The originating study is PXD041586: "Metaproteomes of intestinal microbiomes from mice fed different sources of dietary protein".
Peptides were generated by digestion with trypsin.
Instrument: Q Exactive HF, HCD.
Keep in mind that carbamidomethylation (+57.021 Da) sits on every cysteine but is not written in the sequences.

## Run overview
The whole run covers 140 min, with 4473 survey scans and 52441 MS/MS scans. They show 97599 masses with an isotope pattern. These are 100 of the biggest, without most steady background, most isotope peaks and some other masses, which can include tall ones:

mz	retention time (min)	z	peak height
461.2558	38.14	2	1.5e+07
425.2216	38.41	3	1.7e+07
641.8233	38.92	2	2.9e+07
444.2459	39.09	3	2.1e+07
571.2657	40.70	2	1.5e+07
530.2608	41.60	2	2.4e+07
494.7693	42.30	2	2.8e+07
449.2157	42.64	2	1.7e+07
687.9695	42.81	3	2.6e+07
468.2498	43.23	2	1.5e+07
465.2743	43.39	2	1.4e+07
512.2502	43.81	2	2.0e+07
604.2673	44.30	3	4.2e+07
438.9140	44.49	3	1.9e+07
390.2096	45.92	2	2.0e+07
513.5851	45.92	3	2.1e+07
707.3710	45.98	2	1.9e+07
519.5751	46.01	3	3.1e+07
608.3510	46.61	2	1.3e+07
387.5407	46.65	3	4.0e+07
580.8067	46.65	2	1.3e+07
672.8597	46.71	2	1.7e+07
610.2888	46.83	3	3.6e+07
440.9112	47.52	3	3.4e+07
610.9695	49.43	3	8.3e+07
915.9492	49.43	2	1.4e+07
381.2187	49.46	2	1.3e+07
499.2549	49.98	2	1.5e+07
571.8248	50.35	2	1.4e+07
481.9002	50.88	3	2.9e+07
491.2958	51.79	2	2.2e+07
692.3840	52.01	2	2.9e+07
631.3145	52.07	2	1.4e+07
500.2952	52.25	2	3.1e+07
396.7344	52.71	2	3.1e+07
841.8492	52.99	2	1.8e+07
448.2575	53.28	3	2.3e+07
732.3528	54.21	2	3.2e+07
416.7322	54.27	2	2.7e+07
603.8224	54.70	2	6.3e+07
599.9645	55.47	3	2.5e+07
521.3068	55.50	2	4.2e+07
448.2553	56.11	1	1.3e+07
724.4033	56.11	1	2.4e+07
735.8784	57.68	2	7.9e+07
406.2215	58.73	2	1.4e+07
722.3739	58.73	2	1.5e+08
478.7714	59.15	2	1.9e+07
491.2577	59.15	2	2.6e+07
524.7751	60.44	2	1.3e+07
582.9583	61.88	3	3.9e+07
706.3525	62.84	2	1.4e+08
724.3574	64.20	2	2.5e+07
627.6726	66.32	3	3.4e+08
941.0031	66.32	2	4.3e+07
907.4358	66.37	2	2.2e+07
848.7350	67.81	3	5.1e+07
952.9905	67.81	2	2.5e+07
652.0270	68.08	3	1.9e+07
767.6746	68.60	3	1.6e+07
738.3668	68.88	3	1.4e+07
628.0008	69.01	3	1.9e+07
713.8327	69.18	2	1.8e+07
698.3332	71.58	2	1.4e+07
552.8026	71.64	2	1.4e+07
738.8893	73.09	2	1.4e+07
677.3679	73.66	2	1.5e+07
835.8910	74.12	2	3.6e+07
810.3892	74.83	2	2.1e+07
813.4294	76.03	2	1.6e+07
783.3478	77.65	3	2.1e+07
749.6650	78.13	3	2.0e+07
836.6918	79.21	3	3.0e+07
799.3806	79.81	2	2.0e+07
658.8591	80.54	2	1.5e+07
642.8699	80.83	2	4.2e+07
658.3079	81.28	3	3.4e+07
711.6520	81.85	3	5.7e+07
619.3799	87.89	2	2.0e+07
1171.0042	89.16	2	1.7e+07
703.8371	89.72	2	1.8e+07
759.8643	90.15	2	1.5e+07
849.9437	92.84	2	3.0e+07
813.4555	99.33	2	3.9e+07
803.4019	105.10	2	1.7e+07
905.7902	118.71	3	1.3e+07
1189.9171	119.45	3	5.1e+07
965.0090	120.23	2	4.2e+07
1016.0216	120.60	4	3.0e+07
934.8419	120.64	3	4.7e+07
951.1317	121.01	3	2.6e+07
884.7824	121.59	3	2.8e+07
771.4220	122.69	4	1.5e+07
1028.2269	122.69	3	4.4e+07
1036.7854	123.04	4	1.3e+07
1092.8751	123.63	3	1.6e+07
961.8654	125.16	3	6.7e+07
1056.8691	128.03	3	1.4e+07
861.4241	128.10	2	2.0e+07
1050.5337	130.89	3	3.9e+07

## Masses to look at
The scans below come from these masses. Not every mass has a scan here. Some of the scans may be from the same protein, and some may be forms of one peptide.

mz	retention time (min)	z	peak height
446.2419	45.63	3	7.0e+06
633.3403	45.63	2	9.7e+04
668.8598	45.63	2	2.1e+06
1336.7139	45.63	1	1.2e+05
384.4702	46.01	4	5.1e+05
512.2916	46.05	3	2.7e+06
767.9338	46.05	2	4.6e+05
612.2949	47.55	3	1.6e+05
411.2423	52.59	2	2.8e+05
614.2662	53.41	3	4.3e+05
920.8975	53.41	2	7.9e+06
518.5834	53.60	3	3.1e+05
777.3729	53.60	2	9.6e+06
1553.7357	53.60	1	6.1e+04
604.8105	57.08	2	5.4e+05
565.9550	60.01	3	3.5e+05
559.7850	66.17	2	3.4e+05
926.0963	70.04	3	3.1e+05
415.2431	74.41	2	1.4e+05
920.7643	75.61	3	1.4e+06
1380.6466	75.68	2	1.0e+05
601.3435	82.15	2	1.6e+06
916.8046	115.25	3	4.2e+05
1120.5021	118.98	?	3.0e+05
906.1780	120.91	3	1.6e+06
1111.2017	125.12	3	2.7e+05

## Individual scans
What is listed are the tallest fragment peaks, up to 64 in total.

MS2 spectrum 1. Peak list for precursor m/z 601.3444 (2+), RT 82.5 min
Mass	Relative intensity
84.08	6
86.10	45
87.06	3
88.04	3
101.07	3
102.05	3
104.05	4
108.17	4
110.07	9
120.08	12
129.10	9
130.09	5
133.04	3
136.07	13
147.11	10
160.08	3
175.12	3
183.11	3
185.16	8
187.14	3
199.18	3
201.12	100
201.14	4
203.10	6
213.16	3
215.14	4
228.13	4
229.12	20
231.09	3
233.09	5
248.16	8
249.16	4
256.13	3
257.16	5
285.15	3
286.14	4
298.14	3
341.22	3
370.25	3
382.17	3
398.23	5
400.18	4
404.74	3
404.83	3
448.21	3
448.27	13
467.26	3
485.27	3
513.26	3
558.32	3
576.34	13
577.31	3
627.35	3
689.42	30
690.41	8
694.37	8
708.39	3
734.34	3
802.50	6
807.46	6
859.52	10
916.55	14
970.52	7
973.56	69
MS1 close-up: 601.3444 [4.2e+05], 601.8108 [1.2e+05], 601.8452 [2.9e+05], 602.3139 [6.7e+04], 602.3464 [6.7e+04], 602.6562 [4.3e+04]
Top candidate: DLGNLSLSAALK
Estimated confidence: likely
Also possible: DLGNLLSSAALK, unlikely
Two adjacent residues could be the other way round.
Marked peaks under the best match: Imm-K-NH3 (84.08) | Imm-L/I (86.10) | Imm-N (87.06) | a1 (88.04) | y1-H2O (129.10) | y1-NH3 (130.09) | y1 (147.11) | a2 (201.12) | NL internal (228.13) | b2 (229.12) | LGN internal (285.15) | b3 (286.14) | b4-H2O (382.17) | b4 (400.18) | a5 (485.27) | b5 (513.26) | y7 (689.42) | y8 (802.50) | y9 (916.55) | y10 (973.56)

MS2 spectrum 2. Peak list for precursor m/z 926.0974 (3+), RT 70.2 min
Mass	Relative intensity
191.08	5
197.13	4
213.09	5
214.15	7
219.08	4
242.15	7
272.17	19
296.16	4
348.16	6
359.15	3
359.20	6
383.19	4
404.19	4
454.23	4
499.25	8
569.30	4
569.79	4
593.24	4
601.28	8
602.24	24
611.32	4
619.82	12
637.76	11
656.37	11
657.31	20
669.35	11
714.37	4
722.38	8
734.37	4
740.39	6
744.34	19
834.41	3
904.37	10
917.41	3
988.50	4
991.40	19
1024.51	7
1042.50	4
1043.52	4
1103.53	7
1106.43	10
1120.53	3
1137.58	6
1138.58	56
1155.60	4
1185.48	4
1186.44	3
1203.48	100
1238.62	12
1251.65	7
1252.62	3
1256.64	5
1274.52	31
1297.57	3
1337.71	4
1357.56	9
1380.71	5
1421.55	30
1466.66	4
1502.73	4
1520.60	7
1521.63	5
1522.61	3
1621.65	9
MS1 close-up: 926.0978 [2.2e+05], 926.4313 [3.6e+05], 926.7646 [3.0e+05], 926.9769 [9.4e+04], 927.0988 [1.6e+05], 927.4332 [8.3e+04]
Top candidate: QIASGPSVTGGSITVM(ox)APDSCSPCQPR
Estimated confidence: confident
Marked peaks: M(ox)A-CO internal (191.08) | PD internal (213.09) | a2 (214.15) | M(ox)A internal (219.08) | b2 (242.15) | y2 (272.17) | b3-NH3 (296.16) | TVM(ox) internal (348.16) | b4-NH3 (383.19) | PSVTGG internal (499.25) | y10-H2O²⁺ (593.24) | y10²⁺ (602.24) | y11²⁺ (637.76) | y5 (657.31) | b8-H2O (722.38) | b8 (740.39) | y6 (744.34) | y7 (904.37) | y8 (991.40) | b12-H2O (1024.51) | b12 (1042.50) | y9 (1106.43) | b13-H2O (1137.58) | b13-NH3 (1138.58) | b13 (1155.60) | y10-H2O (1185.48) | y10-NH3 (1186.44) | y10 (1203.48) | b14-H2O (1238.62) | b14 (1256.64) | y11 (1274.52) | b15-H2O (1337.71) | y12-CH4SO (1357.56) | y12 (1421.55) | b16 (1502.73) | y13 (1520.60) | y14 (1621.65)

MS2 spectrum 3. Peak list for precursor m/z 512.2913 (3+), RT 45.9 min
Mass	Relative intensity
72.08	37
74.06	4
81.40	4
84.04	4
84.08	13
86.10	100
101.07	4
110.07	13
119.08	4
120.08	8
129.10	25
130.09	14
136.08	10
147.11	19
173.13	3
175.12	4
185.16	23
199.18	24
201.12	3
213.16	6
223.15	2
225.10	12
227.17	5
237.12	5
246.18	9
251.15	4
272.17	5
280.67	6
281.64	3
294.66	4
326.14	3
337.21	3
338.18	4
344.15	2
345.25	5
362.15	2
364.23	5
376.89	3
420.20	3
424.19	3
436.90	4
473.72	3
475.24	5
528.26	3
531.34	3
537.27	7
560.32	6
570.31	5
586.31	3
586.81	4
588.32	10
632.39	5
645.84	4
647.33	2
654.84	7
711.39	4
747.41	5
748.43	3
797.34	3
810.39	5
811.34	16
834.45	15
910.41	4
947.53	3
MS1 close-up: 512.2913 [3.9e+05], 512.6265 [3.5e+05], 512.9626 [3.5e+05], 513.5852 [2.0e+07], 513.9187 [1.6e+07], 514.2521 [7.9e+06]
Top candidate: LLHSHISDTSVVVK
Estimated confidence: confident
Marked peaks: Imm-V (72.08) | y1²⁺ (74.06) | Imm-K-NH3 (84.08) | Imm-L/I (86.10) | Imm-H (110.07) | y1-H2O (129.10) | y1-NH3 (130.09) | y1 (147.11) | y3²⁺ (173.13) | a2 (199.18) | IS internal (201.12) | LH-CO internal (223.15) | HS internal (225.10) | b2 (227.17) | y2 (246.18) | LH internal (251.15) | b5²⁺ (294.66) | LHS internal (338.18) | HSH-H2O internal (344.15) | y3 (345.25) | HSH internal (362.15) | b3 (364.23) | y12³⁺ (436.90) | LHSH internal (475.24) | y5 (531.34) | b10-H2O²⁺ (537.27) | a5 (560.32) | b5-H2O (570.31) | y11²⁺ (586.31) | b11-H2O²⁺ (586.81) | b5 (588.32) | y6 (632.39) | y12-H2O²⁺ (645.84) | y12²⁺ (654.84) | y13²⁺ (711.39) | y7 (747.41) | y8 (834.45) | y9 (947.53)

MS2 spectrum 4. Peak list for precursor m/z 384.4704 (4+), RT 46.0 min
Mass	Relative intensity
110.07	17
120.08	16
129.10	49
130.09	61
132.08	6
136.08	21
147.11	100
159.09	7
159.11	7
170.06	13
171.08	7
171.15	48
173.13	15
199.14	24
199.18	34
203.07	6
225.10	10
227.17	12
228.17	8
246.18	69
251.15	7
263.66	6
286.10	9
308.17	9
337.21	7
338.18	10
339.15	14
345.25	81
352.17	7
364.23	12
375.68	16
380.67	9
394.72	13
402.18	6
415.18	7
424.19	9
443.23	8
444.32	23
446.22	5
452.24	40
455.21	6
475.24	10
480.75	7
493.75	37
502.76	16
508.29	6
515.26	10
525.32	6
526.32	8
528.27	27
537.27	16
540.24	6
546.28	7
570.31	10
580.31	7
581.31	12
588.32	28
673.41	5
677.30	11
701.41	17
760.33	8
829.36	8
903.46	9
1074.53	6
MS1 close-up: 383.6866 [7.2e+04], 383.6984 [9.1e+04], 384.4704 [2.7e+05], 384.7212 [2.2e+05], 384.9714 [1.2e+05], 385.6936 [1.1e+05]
The same neutral mass as scan 3, in a different charge state and at about the same time. Recurring here: that scan's b2, b3, b5, y1, y2, y3 and y3²⁺.
Top candidate: LLHSHISDTSVVVK
Estimated confidence: confident
Marked peaks: Imm-H (110.07) | y1-H2O (129.10) | y1-NH3 (130.09) | y1 (147.11) | VV-CO internal (171.15) | y3²⁺ (173.13) | VV internal (199.14) | a2 (199.18) | SD internal (203.07) | HS internal (225.10) | b2 (227.17) | y2-H2O (228.17) | y2 (246.18) | LH internal (251.15) | LHS internal (338.18) | y3 (345.25) | b3 (364.23) | b7²⁺ (394.72) | b8-H2O²⁺ (443.23) | y4 (444.32) | b8²⁺ (452.24) | LHSH internal (475.24) | b9-H2O²⁺ (493.75) | b9²⁺ (502.76) | b10-H2O²⁺ (537.27) | b10²⁺ (546.28) | b5-H2O (570.31) | b5 (588.32) | b6 (701.41) | b8 (903.46)

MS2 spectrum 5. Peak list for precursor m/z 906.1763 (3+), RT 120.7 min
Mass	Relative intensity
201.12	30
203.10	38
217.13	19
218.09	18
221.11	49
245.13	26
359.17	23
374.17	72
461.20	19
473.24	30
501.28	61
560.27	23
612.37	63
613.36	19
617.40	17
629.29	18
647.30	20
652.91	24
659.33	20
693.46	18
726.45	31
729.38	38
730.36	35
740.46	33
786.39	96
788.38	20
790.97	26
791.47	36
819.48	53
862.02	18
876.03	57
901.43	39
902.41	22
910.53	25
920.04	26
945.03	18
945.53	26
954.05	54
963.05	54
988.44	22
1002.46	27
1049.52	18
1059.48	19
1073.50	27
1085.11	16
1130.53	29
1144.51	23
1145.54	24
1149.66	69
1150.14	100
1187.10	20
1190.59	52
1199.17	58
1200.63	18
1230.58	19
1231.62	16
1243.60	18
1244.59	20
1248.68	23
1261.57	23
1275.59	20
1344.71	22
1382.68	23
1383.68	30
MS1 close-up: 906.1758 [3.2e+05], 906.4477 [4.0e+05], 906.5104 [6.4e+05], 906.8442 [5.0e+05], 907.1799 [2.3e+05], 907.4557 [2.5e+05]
Top candidate: KQELLKPAVILAFEGISSPFEVVTT
Estimated confidence: confident
Marked peaks: y2-H2O (203.10) | y2 (221.11) | PFE internal (374.17) | SPFE internal (461.20) | PFEV internal (473.24) | b5 (612.37) | b11²⁺ (617.40) | b12²⁺ (652.91) | b13²⁺ (726.45) | b6 (740.46) | b14²⁺ (790.97) | b14²⁺+i (791.47) | b15²⁺ (819.48) | b16²⁺ (876.03) | b17-H2O²⁺ (910.53) | b18-H2O²⁺ (954.05) | b18²⁺ (963.05) | b20²⁺ (1085.11) | b21²⁺ (1149.66) | b22²⁺ (1199.17)

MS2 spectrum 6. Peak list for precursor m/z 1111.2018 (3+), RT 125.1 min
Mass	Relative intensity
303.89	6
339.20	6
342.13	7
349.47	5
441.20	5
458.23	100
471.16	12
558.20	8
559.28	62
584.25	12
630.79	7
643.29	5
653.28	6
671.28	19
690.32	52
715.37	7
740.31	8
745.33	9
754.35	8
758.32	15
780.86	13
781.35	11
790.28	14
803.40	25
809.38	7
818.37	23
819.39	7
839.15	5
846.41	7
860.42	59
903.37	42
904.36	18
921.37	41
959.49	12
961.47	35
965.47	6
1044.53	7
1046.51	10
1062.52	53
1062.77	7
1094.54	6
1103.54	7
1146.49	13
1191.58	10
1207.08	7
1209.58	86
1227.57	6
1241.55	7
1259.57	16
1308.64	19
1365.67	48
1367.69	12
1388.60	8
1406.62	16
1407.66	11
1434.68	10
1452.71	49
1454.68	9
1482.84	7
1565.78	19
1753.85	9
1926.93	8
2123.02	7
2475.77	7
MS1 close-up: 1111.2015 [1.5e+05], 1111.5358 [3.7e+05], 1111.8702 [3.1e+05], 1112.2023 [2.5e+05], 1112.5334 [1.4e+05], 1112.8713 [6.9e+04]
Top candidate: SPEDELSYPQLFTAGMLSGVFTTGIMTPGER
Estimated confidence: confident
Marked peaks: PQL internal (339.20) | PED internal (342.13) | y4-NH3 (441.20) | y4 (458.23) | b5 (558.20) | y5 (559.28) | PEDEL internal (584.25) | a6 (643.29) | b6-H2O (653.28) | b6 (671.28) | y6 (690.32) | b7-H2O (740.31) | b7 (758.32) | y7 (803.40) | y8 (860.42) | b8-H2O (903.37) | b8 (921.37) | y9 (961.47) | y10 (1062.52) | b10 (1146.49) | y11-H2O (1191.58) | y11 (1209.58) | b11-H2O (1241.55) | b11 (1259.57) | y12 (1308.64) | y13 (1365.67) | b12 (1406.62) | y14-H2O (1434.68) | y14 (1452.71) | y15 (1565.78) | y17 (1753.85) | b20 (2123.02)

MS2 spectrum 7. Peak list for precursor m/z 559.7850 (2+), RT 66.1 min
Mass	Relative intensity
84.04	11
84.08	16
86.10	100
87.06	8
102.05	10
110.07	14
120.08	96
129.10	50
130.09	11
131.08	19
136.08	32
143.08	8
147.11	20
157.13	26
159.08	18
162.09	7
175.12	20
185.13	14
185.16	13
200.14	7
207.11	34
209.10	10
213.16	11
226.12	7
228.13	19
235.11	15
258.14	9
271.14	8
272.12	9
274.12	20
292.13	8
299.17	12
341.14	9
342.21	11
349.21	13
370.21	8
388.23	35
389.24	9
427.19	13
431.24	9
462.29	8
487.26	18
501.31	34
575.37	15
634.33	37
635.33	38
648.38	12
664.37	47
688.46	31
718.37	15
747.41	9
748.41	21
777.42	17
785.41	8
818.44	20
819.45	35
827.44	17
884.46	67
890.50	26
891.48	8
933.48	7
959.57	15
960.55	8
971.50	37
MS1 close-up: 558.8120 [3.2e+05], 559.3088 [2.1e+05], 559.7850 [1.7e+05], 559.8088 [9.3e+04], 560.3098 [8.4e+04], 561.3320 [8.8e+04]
Top candidate: FSGYYIGVGR
Estimated confidence: confident
Marked peaks: Imm-L/I (86.10) | Imm-F (120.08) | Imm-Y (136.08) | y1 (175.12) | a2 (207.11) | b2 (235.11) | b3-H2O (274.12) | b3 (292.13) | y4 (388.23) | y5 (501.31) | y6 (664.37) | y7 (827.44) | y8 (884.46) | y9 (971.50)

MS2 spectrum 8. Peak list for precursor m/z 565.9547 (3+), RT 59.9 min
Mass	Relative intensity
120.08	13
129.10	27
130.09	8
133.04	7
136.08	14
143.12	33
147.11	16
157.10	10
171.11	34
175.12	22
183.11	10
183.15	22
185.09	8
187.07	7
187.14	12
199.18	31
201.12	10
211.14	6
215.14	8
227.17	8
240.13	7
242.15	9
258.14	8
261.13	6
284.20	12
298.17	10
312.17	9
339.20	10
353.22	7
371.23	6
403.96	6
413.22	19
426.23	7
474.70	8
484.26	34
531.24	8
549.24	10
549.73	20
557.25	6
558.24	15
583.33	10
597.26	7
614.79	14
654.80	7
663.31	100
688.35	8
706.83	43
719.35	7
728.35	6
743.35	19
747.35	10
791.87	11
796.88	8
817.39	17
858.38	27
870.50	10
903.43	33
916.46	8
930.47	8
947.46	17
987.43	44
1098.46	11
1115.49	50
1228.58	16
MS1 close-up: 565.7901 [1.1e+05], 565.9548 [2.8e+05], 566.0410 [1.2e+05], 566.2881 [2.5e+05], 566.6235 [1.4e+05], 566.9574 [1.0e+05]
Top candidate: LGLSPLQEDCVATHR
Estimated confidence: confident
Marked peaks: Imm-C(cam) (133.04) | a2 (143.12) | SP-CO internal (157.10) | b2 (171.11) | y1 (175.12) | LS-H2O internal (183.11) | PL-CO internal (183.15) | SP internal (185.09) | LS internal (201.12) | PL internal (211.14) | GLS-H2O internal (240.13) | LQ internal (242.15) | GLS internal (258.14) | b3 (284.20) | LSP internal (298.17) | y2 (312.17) | PLQ internal (339.20) | b4-H2O (353.22) | b4 (371.23) | y3 (413.22) | SPLQ internal (426.23) | y4 (484.26) | y9-H2O²⁺ (549.24) | y9-NH3²⁺ (549.73) | y9²⁺ (558.24) | y5 (583.33) | y10²⁺ (614.79) | y11-NH3²⁺ (654.80) | y11²⁺ (663.31) | y12²⁺ (706.83) | y6 (743.35) | y14²⁺ (791.87) | y7 (858.38) | y8 (987.43) | y9-NH3 (1098.46) | y9 (1115.49) | y10 (1228.58)

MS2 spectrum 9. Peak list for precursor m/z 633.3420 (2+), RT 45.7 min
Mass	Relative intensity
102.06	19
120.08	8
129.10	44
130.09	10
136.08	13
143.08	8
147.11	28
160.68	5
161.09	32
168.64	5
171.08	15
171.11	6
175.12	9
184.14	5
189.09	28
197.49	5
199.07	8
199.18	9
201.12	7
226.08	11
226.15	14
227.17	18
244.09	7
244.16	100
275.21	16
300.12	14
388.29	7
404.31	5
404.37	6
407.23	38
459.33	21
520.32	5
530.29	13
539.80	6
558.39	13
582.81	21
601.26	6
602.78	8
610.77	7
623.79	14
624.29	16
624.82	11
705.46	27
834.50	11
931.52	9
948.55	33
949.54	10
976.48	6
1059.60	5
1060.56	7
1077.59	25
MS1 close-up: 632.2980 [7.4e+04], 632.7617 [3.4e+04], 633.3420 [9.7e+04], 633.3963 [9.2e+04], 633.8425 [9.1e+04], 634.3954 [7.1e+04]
Top candidate: TSENEFVALKK
Estimated confidence: confident
Marked peaks: Imm-E (102.06) | Imm-F (120.08) | y1-H2O (129.10) | y1-NH3 (130.09) | y1 (147.11) | a2 (161.09) | b2-H2O (171.08) | VA internal (171.11) | b2 (189.09) | EN-H2O internal (226.08) | EN internal (244.09) | y2 (275.21) | b3-H2O (300.12) | y3 (388.29) | y4 (459.33) | y9-H2O²⁺ (530.29) | y5 (558.39) | y10²⁺ (582.81) | p-NH3²⁺ (624.82) | y6 (705.46) | y7 (834.50) | y8-NH3 (931.52) | y8 (948.55) | y9-NH3 (1060.56) | y9 (1077.59)

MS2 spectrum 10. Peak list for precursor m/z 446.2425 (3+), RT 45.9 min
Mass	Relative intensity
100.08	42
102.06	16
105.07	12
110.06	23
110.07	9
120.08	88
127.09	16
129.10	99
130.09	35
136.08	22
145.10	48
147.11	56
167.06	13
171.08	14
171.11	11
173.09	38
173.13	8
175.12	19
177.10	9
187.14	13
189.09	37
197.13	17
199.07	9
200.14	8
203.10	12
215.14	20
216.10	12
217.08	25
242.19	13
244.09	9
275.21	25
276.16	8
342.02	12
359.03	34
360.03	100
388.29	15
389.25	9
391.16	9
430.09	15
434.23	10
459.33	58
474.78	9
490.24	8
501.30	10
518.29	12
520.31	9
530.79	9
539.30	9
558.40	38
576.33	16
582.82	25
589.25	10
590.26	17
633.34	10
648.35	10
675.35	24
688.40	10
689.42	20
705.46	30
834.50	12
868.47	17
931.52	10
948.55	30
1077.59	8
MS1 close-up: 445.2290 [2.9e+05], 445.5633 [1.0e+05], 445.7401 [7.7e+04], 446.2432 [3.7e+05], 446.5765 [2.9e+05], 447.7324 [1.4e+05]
Relative to scan 9, the neutral mass is about 71.04 Da heavier. The two peak together, so the shorter may have broken off the longer in the ion source. Shared peaks include scan 9's y3, y4, y5, y6, y7, y8, y9 and y10²⁺.
Top candidate: ATSENEFVALKK
Estimated confidence: confident
Marked peaks: Imm-E (102.06) | Imm-F (120.08) | y1-H2O (129.10) | y1-NH3 (130.09) | a2 (145.10) | y1 (147.11) | b2 (173.09) | y2 (275.21) | y3 (388.29) | NEF internal (391.16) | y4 (459.33) | y8²⁺ (474.78) | y9²⁺ (539.30) | y5 (558.40) | y10²⁺ (582.82) | y11²⁺ (633.34) | y6 (705.46) | y7 (834.50) | y8-NH3 (931.52) | y8 (948.55) | y9 (1077.59)

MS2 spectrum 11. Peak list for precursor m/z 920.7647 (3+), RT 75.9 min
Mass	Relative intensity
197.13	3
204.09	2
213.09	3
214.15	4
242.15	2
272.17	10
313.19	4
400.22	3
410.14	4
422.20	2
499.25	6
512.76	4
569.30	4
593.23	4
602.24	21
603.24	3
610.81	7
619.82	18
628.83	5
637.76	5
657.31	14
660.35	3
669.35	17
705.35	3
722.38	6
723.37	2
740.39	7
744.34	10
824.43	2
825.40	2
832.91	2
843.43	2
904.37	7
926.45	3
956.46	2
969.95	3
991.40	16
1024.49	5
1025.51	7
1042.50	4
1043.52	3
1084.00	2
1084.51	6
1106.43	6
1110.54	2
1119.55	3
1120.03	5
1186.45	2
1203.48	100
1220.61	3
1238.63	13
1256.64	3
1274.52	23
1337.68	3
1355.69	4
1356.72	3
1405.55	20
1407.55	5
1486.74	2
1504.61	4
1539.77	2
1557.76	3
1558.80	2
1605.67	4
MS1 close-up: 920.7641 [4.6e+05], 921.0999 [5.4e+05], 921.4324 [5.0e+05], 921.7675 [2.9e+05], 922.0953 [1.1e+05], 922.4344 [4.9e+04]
Relative to scan 2, this peptide measures about 16.00 Da lighter. The peaks in common include that scan's y6, y7, y8, y9, y10, y10²⁺, y11 and y11²⁺. Shifted by that mass: scan 2's b16 to 1486.74, y12 to 1405.55, y13 to 1504.61, y14 to 1605.67.
Top candidate: QIASGPSVTGGSITVMAPDSCSPCQPR
Estimated confidence: confident
Marked peaks: PD internal (213.09) | a2 (214.15) | b2 (242.15) | y2 (272.17) | b3 (313.19) | b4 (400.22) | PSVTGG internal (499.25) | y10-H2O²⁺ (593.23) | y10²⁺ (602.24) | y11²⁺ (637.76) | y5 (657.31) | b8-H2O (722.38) | b8-NH3 (723.37) | b8 (740.39) | y6 (744.34) | b9-NH3 (824.43) | y7 (904.37) | y8 (991.40) | b12-H2O (1024.49) | b12 (1042.50) | y9 (1106.43) | y10-NH3 (1186.45) | y10 (1203.48) | b14-H2O (1238.63) | b14 (1256.64) | y11 (1274.52) | b15-H2O (1337.68) | b15 (1355.69) | y12 (1405.55) | b16 (1486.74) | y13 (1504.61) | b17-H2O (1539.77) | b17 (1557.76) | y14 (1605.67)

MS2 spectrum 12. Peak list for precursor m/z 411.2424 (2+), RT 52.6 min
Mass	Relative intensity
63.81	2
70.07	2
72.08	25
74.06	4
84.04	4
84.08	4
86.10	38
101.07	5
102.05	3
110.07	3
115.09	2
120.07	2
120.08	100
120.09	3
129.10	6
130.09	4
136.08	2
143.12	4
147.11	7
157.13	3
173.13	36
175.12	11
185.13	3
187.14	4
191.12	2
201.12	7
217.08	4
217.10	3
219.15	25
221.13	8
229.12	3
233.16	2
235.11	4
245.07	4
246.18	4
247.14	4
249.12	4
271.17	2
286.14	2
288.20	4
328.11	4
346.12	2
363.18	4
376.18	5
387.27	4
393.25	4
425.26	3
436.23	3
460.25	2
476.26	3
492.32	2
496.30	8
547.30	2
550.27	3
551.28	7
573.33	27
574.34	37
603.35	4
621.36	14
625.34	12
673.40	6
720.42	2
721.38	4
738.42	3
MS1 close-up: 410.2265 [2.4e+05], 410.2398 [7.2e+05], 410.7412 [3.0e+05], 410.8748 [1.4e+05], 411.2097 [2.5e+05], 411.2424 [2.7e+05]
Top candidate: TVEVFVK
Estimated confidence: probable
Marked peaks: Imm-V (72.08) | a1 (74.06) | Imm-E-H2O (84.04) | Imm-K-NH3 (84.08) | Imm-E (102.05) | Imm-F (120.08) | y1-H2O (129.10) | y1-NH3 (130.09) | y1 (147.11) | a2 (173.13) | b2 (201.12) | VF-CO internal (219.15) | VE internal (229.12) | y2 (246.18) | VF internal (247.14) | EVF internal (376.18) | y3 (393.25) | y4 (492.32) | y5-H2O (603.35) | y5 (621.36) | y6 (720.42)

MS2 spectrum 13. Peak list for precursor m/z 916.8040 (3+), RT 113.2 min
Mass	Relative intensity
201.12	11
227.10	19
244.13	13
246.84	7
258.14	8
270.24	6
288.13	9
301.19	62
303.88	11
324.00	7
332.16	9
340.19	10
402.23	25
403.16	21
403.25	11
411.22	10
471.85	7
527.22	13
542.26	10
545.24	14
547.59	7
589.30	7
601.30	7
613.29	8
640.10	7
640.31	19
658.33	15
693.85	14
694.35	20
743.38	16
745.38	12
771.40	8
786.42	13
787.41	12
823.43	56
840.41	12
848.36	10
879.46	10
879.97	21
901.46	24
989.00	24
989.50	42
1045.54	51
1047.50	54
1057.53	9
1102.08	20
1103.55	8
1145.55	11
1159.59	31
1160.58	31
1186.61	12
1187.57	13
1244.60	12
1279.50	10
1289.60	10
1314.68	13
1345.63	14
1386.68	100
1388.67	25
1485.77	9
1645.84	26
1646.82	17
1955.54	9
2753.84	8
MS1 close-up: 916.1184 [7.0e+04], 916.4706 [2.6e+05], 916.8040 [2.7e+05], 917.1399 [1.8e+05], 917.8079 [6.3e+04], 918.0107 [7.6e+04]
Top candidate: unknown

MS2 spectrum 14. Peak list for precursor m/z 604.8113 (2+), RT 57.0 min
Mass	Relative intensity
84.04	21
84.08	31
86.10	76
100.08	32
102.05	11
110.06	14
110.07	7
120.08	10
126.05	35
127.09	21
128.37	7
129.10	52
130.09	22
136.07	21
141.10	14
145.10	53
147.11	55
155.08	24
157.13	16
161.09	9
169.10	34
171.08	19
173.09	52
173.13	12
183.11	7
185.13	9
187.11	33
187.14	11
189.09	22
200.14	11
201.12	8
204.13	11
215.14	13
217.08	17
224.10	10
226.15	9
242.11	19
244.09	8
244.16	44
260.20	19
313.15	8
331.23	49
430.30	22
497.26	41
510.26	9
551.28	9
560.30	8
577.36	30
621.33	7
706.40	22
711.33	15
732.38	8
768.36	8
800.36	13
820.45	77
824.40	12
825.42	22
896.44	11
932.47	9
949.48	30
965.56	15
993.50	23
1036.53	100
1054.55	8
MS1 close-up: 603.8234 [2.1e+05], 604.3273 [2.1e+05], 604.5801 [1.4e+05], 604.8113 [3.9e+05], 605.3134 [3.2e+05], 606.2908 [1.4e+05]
Relative to scan 10, the neutral mass is about 128.10 Da lighter. Recurring here: that scan's b2 and y1. Shifted by that mass: scan 10's y3 to 260.20 (y2 here), y4 to 331.23 (y3 here), y5 to 430.30 (y4 here), y6 to 577.36 (y5 here), y7 to 706.40 (y6 here).
Top candidate: ATSENEFVALK
Estimated confidence: confident
Marked peaks: Imm-E-H2O (84.04) | Imm-K-NH3 (84.08) | Imm-L/I (86.10) | Imm-E (102.05) | Imm-F (120.08) | y1-H2O (129.10) | y1-NH3 (130.09) | a2 (145.10) | y1 (147.11) | b2-H2O (155.08) | AL-CO internal (157.13) | TS-CO internal (161.09) | TS-H2O internal (171.08) | b2 (173.09) | AL internal (185.13) | TS internal (189.09) | SE internal (217.08) | b3-H2O (242.11) | EN internal (244.09) | y2 (260.20) | y3 (331.23) | y4 (430.30) | y9-NH3²⁺ (510.26) | y5 (577.36) | y6 (706.40) | y7 (820.45) | y8-NH3 (932.47) | y8 (949.48) | y9 (1036.53)

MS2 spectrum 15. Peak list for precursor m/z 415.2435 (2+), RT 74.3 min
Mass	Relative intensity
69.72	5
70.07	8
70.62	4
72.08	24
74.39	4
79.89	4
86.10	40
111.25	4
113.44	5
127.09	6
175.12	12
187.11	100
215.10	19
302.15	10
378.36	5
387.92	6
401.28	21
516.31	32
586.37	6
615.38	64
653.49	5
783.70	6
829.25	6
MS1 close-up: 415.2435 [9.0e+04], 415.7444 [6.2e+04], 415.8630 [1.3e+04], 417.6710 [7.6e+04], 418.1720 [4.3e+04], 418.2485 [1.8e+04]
Top candidate: DVVDLIR
Estimated confidence: unlikely
Also possible: DVVDLLR, unlikely; DVVDILR, unlikely; DVDVILR, unlikely
Marked peaks under the best match: Imm-V (72.08) | Imm-L/I (86.10) | y1 (175.12) | a2 (187.11) | b2 (215.10) | y3 (401.28) | y4 (516.31) | y5 (615.38)

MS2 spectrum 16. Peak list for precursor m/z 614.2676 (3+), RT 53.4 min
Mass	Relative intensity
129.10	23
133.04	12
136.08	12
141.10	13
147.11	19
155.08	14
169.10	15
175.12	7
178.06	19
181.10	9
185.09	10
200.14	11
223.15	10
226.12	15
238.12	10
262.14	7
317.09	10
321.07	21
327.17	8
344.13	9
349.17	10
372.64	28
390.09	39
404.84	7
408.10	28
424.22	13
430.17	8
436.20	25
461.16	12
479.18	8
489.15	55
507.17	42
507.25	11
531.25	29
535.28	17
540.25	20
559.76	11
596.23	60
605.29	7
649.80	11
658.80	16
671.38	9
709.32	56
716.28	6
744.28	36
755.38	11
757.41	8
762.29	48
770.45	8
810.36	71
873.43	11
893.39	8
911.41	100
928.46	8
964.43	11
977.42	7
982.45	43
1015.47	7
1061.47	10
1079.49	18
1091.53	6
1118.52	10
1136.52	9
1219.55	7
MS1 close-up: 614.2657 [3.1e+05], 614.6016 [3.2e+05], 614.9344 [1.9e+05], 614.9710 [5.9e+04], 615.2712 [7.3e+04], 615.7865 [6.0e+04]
Top candidate: CCSVPTGPATTICSSDK
Estimated confidence: confident
Marked peaks: y1-H2O (129.10) | a1 (133.04) | PA-CO internal (141.10) | y1 (147.11) | GP internal (155.08) | PA internal (169.10) | GPA internal (226.12) | y2 (262.14) | b2 (321.07) | TGPA internal (327.17) | y3 (349.17) | b3-H2O (390.09) | b3 (408.10) | PTGPA internal (424.22) | y4 (436.20) | a4 (479.18) | b4-H2O (489.15) | b4 (507.17) | y10-H2O²⁺ (531.25) | y10²⁺ (540.25) | y11-H2O²⁺ (559.76) | y5 (596.23) | y13-H2O²⁺ (658.80) | y6 (709.32) | b7-H2O (744.28) | b7 (762.29) | y7 (810.36) | y8-H2O (893.39) | y8 (911.41) | y9-H2O (964.43) | y9 (982.45) | y10 (1079.49) | y11-H2O (1118.52) | y11 (1136.52) | y12-H2O (1219.55)

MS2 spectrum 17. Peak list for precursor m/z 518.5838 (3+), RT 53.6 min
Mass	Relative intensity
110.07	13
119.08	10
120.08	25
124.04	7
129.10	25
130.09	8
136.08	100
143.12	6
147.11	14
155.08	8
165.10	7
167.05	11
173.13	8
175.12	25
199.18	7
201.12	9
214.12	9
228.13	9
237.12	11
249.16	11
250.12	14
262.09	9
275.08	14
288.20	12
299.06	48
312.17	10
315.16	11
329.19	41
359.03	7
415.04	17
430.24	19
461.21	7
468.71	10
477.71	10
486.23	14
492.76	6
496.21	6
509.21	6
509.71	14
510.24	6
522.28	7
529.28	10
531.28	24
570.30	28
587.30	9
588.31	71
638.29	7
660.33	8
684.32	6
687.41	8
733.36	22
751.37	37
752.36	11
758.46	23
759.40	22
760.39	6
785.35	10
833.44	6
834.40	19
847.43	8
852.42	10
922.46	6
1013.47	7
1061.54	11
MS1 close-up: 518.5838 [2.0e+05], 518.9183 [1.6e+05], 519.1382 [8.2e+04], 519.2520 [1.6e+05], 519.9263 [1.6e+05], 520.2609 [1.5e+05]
Top candidate: GGVTCGGLTYGTTPGR
Estimated confidence: confident
Marked peaks: Imm-Y (136.08) | PG internal (155.08) | y3²⁺ (165.10) | VT-CO internal (173.13) | y1 (175.12) | VT internal (201.12) | b3 (214.12) | GGL internal (228.13) | TC internal (262.09) | CGG internal (275.08) | y3-NH3 (312.17) | b4 (315.16) | y3 (329.19) | y4 (430.24) | y5 (531.28) | y6-H2O (570.30) | y6 (588.31) | y7-H2O (733.36) | y7 (751.37) | b9-H2O (785.35) | y8-H2O (834.40) | y8 (852.42) | y11-H2O (1061.54)

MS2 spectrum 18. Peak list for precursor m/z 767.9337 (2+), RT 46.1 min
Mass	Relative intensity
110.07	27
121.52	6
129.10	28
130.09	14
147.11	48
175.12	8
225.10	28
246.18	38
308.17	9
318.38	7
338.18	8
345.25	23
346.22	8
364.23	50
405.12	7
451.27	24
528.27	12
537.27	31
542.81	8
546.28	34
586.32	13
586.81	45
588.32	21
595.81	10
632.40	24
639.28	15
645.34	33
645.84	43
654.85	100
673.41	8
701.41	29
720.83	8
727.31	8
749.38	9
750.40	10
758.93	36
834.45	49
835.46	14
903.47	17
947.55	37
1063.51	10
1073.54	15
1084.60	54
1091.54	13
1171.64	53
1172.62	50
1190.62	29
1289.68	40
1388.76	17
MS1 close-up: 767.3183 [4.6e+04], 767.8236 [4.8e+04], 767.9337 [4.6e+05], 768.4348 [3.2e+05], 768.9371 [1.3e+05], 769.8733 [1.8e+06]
Same neutral mass as scan 4, in a different charge state and at about the same time. Recurring here: scan 4's b3, b5, b6, b8, b10²⁺, y1, y2 and y3.
Top candidate: LLHSHISDTSVVVK
Estimated confidence: confident
Marked peaks: Imm-H (110.07) | y1-H2O (129.10) | y1-NH3 (130.09) | y1 (147.11) | HS internal (225.10) | y2 (246.18) | LHS internal (338.18) | y3 (345.25) | b3-H2O (346.22) | b3 (364.23) | b4 (451.27) | b10-H2O²⁺ (537.27) | y10²⁺ (542.81) | b10²⁺ (546.28) | y11²⁺ (586.32) | b11-H2O²⁺ (586.81) | b5 (588.32) | b11²⁺ (595.81) | y6 (632.40) | b12²⁺ (645.34) | y12-H2O²⁺ (645.84) | y12²⁺ (654.85) | a6 (673.41) | b6 (701.41) | p-H2O²⁺ (758.93) | y8 (834.45) | b8 (903.47) | y9 (947.55) | b10-H2O (1073.54) | y10 (1084.60) | b10 (1091.54) | y11 (1171.64) | b11-H2O (1172.62) | b11 (1190.62) | b12 (1289.68) | b13 (1388.76)

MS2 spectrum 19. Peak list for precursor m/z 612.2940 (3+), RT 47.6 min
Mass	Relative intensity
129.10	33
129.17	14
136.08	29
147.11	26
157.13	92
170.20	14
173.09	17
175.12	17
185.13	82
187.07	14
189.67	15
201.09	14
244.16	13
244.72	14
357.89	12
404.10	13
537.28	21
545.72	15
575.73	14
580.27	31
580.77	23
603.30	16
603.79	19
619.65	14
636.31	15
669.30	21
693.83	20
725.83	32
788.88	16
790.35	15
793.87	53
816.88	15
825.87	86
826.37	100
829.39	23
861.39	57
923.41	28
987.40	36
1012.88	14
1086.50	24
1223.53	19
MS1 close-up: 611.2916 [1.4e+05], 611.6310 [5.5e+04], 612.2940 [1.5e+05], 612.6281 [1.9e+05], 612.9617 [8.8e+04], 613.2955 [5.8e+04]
Top candidate: LAAELNHVQESM(ox)EGYK
Estimated confidence: confident
Marked peaks: y1-H2O (129.10) | Imm-Y (136.08) | y1 (147.11) | a2 (157.13) | AE-CO internal (173.09) | b2 (185.13) | EG internal (187.07) | AE internal (201.09) | y11²⁺ (669.30) | y12-CH4SO²⁺ (693.83) | y12²⁺ (725.83) | y13²⁺ (790.35) | y14-CH4SO²⁺ (793.87) | y14-H2O²⁺ (816.88) | y14²⁺ (825.87) | y14²⁺+i (826.37) | y15-CH4SO²⁺ (829.39) | y15²⁺ (861.39) | y8-CH4SO (923.41) | y8 (987.40) | y10 (1223.53)

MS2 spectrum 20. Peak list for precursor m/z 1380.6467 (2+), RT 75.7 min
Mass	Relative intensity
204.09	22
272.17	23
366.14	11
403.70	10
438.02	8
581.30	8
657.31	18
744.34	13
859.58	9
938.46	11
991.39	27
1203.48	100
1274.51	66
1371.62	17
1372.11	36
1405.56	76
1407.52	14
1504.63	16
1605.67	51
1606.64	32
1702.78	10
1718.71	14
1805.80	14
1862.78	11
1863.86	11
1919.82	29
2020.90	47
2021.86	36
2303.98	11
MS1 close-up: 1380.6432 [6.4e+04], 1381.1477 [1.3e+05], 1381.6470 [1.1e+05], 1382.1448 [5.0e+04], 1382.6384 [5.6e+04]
The same neutral mass as scan 11, in a different charge state and at about the same time. Shared peaks include that scan's y5, y6, y8, y10, y11, y12, y13 and y14.
Top candidate: QIASGPSVTGGSITVMAPDSCSPCQPR
Estimated confidence: confident
Marked peaks: y2 (272.17) | y5 (657.31) | y6 (744.34) | b11-NH3 (938.46) | y8 (991.39) | y10 (1203.48) | y11 (1274.51) | p-H2O²⁺ (1371.62) | p-NH3²⁺ (1372.11) | y12 (1405.56) | y13 (1504.63) | y14 (1605.67) | y16 (1805.80) | y17 (1862.78) | y18 (1919.82) | y19 (2020.90)

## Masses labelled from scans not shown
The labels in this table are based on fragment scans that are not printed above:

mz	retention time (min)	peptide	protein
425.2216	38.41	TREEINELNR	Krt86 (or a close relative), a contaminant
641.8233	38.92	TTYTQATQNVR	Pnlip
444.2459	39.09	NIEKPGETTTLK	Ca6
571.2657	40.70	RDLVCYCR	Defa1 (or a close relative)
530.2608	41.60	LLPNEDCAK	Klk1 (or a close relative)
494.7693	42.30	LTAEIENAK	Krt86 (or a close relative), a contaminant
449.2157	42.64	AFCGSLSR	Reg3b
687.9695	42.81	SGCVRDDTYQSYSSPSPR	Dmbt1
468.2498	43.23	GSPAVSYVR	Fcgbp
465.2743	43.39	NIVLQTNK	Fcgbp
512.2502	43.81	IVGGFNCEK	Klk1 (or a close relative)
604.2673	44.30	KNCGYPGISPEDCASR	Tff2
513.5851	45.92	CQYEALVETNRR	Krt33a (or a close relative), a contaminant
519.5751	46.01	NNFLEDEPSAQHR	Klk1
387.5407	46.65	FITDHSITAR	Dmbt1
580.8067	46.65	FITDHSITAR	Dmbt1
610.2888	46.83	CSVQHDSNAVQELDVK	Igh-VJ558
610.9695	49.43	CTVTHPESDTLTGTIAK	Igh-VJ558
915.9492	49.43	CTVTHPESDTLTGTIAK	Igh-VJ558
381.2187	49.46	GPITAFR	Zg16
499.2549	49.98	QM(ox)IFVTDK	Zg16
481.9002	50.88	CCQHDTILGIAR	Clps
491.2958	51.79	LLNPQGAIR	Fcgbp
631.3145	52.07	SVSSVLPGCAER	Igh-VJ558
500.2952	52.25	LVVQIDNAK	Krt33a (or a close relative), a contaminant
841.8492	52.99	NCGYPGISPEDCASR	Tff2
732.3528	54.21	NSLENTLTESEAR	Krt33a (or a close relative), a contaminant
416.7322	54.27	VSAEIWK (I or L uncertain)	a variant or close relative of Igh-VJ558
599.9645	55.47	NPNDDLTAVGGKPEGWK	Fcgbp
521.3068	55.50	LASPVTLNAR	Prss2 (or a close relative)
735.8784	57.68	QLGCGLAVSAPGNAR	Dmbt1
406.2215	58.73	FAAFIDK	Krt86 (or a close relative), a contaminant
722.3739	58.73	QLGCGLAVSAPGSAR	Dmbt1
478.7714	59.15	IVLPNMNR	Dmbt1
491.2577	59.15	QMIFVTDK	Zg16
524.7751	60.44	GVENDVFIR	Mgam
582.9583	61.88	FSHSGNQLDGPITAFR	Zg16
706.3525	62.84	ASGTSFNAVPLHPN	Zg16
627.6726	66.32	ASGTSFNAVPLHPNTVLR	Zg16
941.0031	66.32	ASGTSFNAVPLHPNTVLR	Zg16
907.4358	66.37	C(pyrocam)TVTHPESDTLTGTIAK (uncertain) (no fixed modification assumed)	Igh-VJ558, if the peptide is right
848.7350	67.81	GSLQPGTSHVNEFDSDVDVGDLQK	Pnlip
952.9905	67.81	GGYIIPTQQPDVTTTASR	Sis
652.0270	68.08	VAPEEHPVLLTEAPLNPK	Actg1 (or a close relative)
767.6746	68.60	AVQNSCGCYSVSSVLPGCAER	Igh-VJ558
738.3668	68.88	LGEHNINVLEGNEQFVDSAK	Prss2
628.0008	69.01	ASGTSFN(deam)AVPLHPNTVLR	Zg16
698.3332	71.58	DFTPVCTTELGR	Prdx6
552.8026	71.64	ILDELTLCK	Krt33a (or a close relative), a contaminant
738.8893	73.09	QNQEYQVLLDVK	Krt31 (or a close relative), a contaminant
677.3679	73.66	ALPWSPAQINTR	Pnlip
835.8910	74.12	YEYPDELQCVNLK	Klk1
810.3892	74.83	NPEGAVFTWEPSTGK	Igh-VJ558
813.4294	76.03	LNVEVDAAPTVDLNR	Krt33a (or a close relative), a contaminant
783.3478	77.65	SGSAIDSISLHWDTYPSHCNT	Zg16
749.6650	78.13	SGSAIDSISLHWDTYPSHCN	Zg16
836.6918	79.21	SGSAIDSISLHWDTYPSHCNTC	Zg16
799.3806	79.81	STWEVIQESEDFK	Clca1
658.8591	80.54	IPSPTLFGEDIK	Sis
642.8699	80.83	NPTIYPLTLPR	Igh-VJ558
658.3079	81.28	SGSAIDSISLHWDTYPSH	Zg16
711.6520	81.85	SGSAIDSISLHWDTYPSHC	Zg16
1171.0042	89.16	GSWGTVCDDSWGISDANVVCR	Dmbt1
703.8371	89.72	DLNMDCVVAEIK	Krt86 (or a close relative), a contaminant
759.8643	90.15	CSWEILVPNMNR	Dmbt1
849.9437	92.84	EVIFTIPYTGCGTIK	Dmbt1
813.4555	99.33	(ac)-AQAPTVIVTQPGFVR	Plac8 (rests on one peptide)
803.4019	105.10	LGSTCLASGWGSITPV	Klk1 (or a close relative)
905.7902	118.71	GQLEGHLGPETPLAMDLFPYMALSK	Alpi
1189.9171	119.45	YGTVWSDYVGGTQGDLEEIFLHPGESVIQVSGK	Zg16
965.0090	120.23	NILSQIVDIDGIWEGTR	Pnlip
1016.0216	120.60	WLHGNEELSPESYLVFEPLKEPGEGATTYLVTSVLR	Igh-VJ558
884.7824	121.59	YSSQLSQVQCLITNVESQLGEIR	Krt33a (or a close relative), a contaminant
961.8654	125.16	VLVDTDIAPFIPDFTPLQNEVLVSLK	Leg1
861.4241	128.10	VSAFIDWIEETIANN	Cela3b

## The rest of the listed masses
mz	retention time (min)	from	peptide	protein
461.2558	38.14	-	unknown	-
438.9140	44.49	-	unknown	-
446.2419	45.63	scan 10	ATSENEFVALKK	Krt87 (or a close relative)
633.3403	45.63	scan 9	TSENEFVALKK	Krt87 (or a close relative)
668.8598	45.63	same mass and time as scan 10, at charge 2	ATSENEFVALKK	Krt87 (or a close relative)
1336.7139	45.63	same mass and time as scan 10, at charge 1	ATSENEFVALKK	Krt87 (or a close relative)
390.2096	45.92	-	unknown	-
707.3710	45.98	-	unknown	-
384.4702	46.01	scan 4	LLHSHISDTSVVVK	Krt87 (or a close relative)
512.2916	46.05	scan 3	LLHSHISDTSVVVK	Krt87 (or a close relative)
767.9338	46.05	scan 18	LLHSHISDTSVVVK	Krt87 (or a close relative)
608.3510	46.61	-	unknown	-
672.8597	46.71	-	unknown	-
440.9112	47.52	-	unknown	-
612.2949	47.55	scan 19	LAAELNHVQESM(ox)EGYK	Krt87 (or a close relative)
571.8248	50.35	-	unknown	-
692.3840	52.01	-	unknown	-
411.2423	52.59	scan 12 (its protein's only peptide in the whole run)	TVEVFVK	Pentatricopeptide repeat-containing protein (A0A9D4Y4V8) (rests on one peptide)
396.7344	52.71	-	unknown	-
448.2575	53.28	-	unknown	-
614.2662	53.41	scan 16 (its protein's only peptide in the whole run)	CCSVPTGPATTICSSDK	Krtap3-1 (or a close relative), a contaminant (rests on one peptide)
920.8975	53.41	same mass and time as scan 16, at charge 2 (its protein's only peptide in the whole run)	CCSVPTGPATTICSSDK	Krtap3-1 (or a close relative), a contaminant (rests on one peptide)
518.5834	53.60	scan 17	GGVTCGGLTYGTTPGR	Krt87 (or a close relative)
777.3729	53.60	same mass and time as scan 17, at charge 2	GGVTCGGLTYGTTPGR	Krt87 (or a close relative)
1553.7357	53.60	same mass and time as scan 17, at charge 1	GGVTCGGLTYGTTPGR	Krt87 (or a close relative)
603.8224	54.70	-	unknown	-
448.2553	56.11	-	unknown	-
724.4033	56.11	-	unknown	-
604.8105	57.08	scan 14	ATSENEFVALK	Krt87 (or a close relative)
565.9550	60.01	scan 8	LGLSPLQEDCVATHR	Hk2
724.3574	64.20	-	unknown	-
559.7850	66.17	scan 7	FSGYYIGVGR	Asah2
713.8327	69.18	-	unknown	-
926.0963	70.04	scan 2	QIASGPSVTGGSITVM(ox)APDSCSPCQPR	Krt87 (or a close relative)
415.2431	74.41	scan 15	DVVDLIR (I or L uncertain)	Hk2 (or a close relative)
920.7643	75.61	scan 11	QIASGPSVTGGSITVMAPDSCSPCQPR	Krt87 (or a close relative)
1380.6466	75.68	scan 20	QIASGPSVTGGSITVMAPDSCSPCQPR	Krt87 (or a close relative)
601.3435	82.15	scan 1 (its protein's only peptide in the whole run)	DLGNLSLSAALK (uncertain)	RRM domain-containing protein (A0A0R0IKN2), if the peptide is right (rests on one peptide)
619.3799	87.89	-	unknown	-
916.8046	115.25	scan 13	unknown	-
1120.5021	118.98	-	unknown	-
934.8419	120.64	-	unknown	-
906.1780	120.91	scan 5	KQELLKPAVILAFEGISSPFEVVTT	Asah2
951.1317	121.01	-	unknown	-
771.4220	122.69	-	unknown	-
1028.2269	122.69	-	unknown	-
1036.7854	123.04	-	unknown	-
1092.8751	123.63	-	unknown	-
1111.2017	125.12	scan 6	SPEDELSYPQLFTAGMLSGVFTTGIMTPGER	Slc25a20
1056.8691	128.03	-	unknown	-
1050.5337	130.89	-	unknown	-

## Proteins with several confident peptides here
- Scans 2, 3, 4, 9, 10, 11, 14, 17, 18, 19 and 20: 7 peptides of Keratin, type II cuticular 87 (Krt87, Q6IMF0, Mus musculus). These scans cover residues 181-196, 207-218, 254-267 and 438-480 of its 495 residues. 1 of the peptides could also come from a close relative.
- Scans 5 and 7: 2 peptides of Neutral ceramidase (Asah2, Q9JHE3, Mus musculus). These scans cover residues 75-84 and 732-756 of its 756 residues.
- Scans 8 and 15: 2 peptides of Hexokinase-2 (Hk2, O08528, Mus musculus). These scans cover residues 184-190 and 359-373 of its 917 residues. 1 of the peptides could also come from a close relative.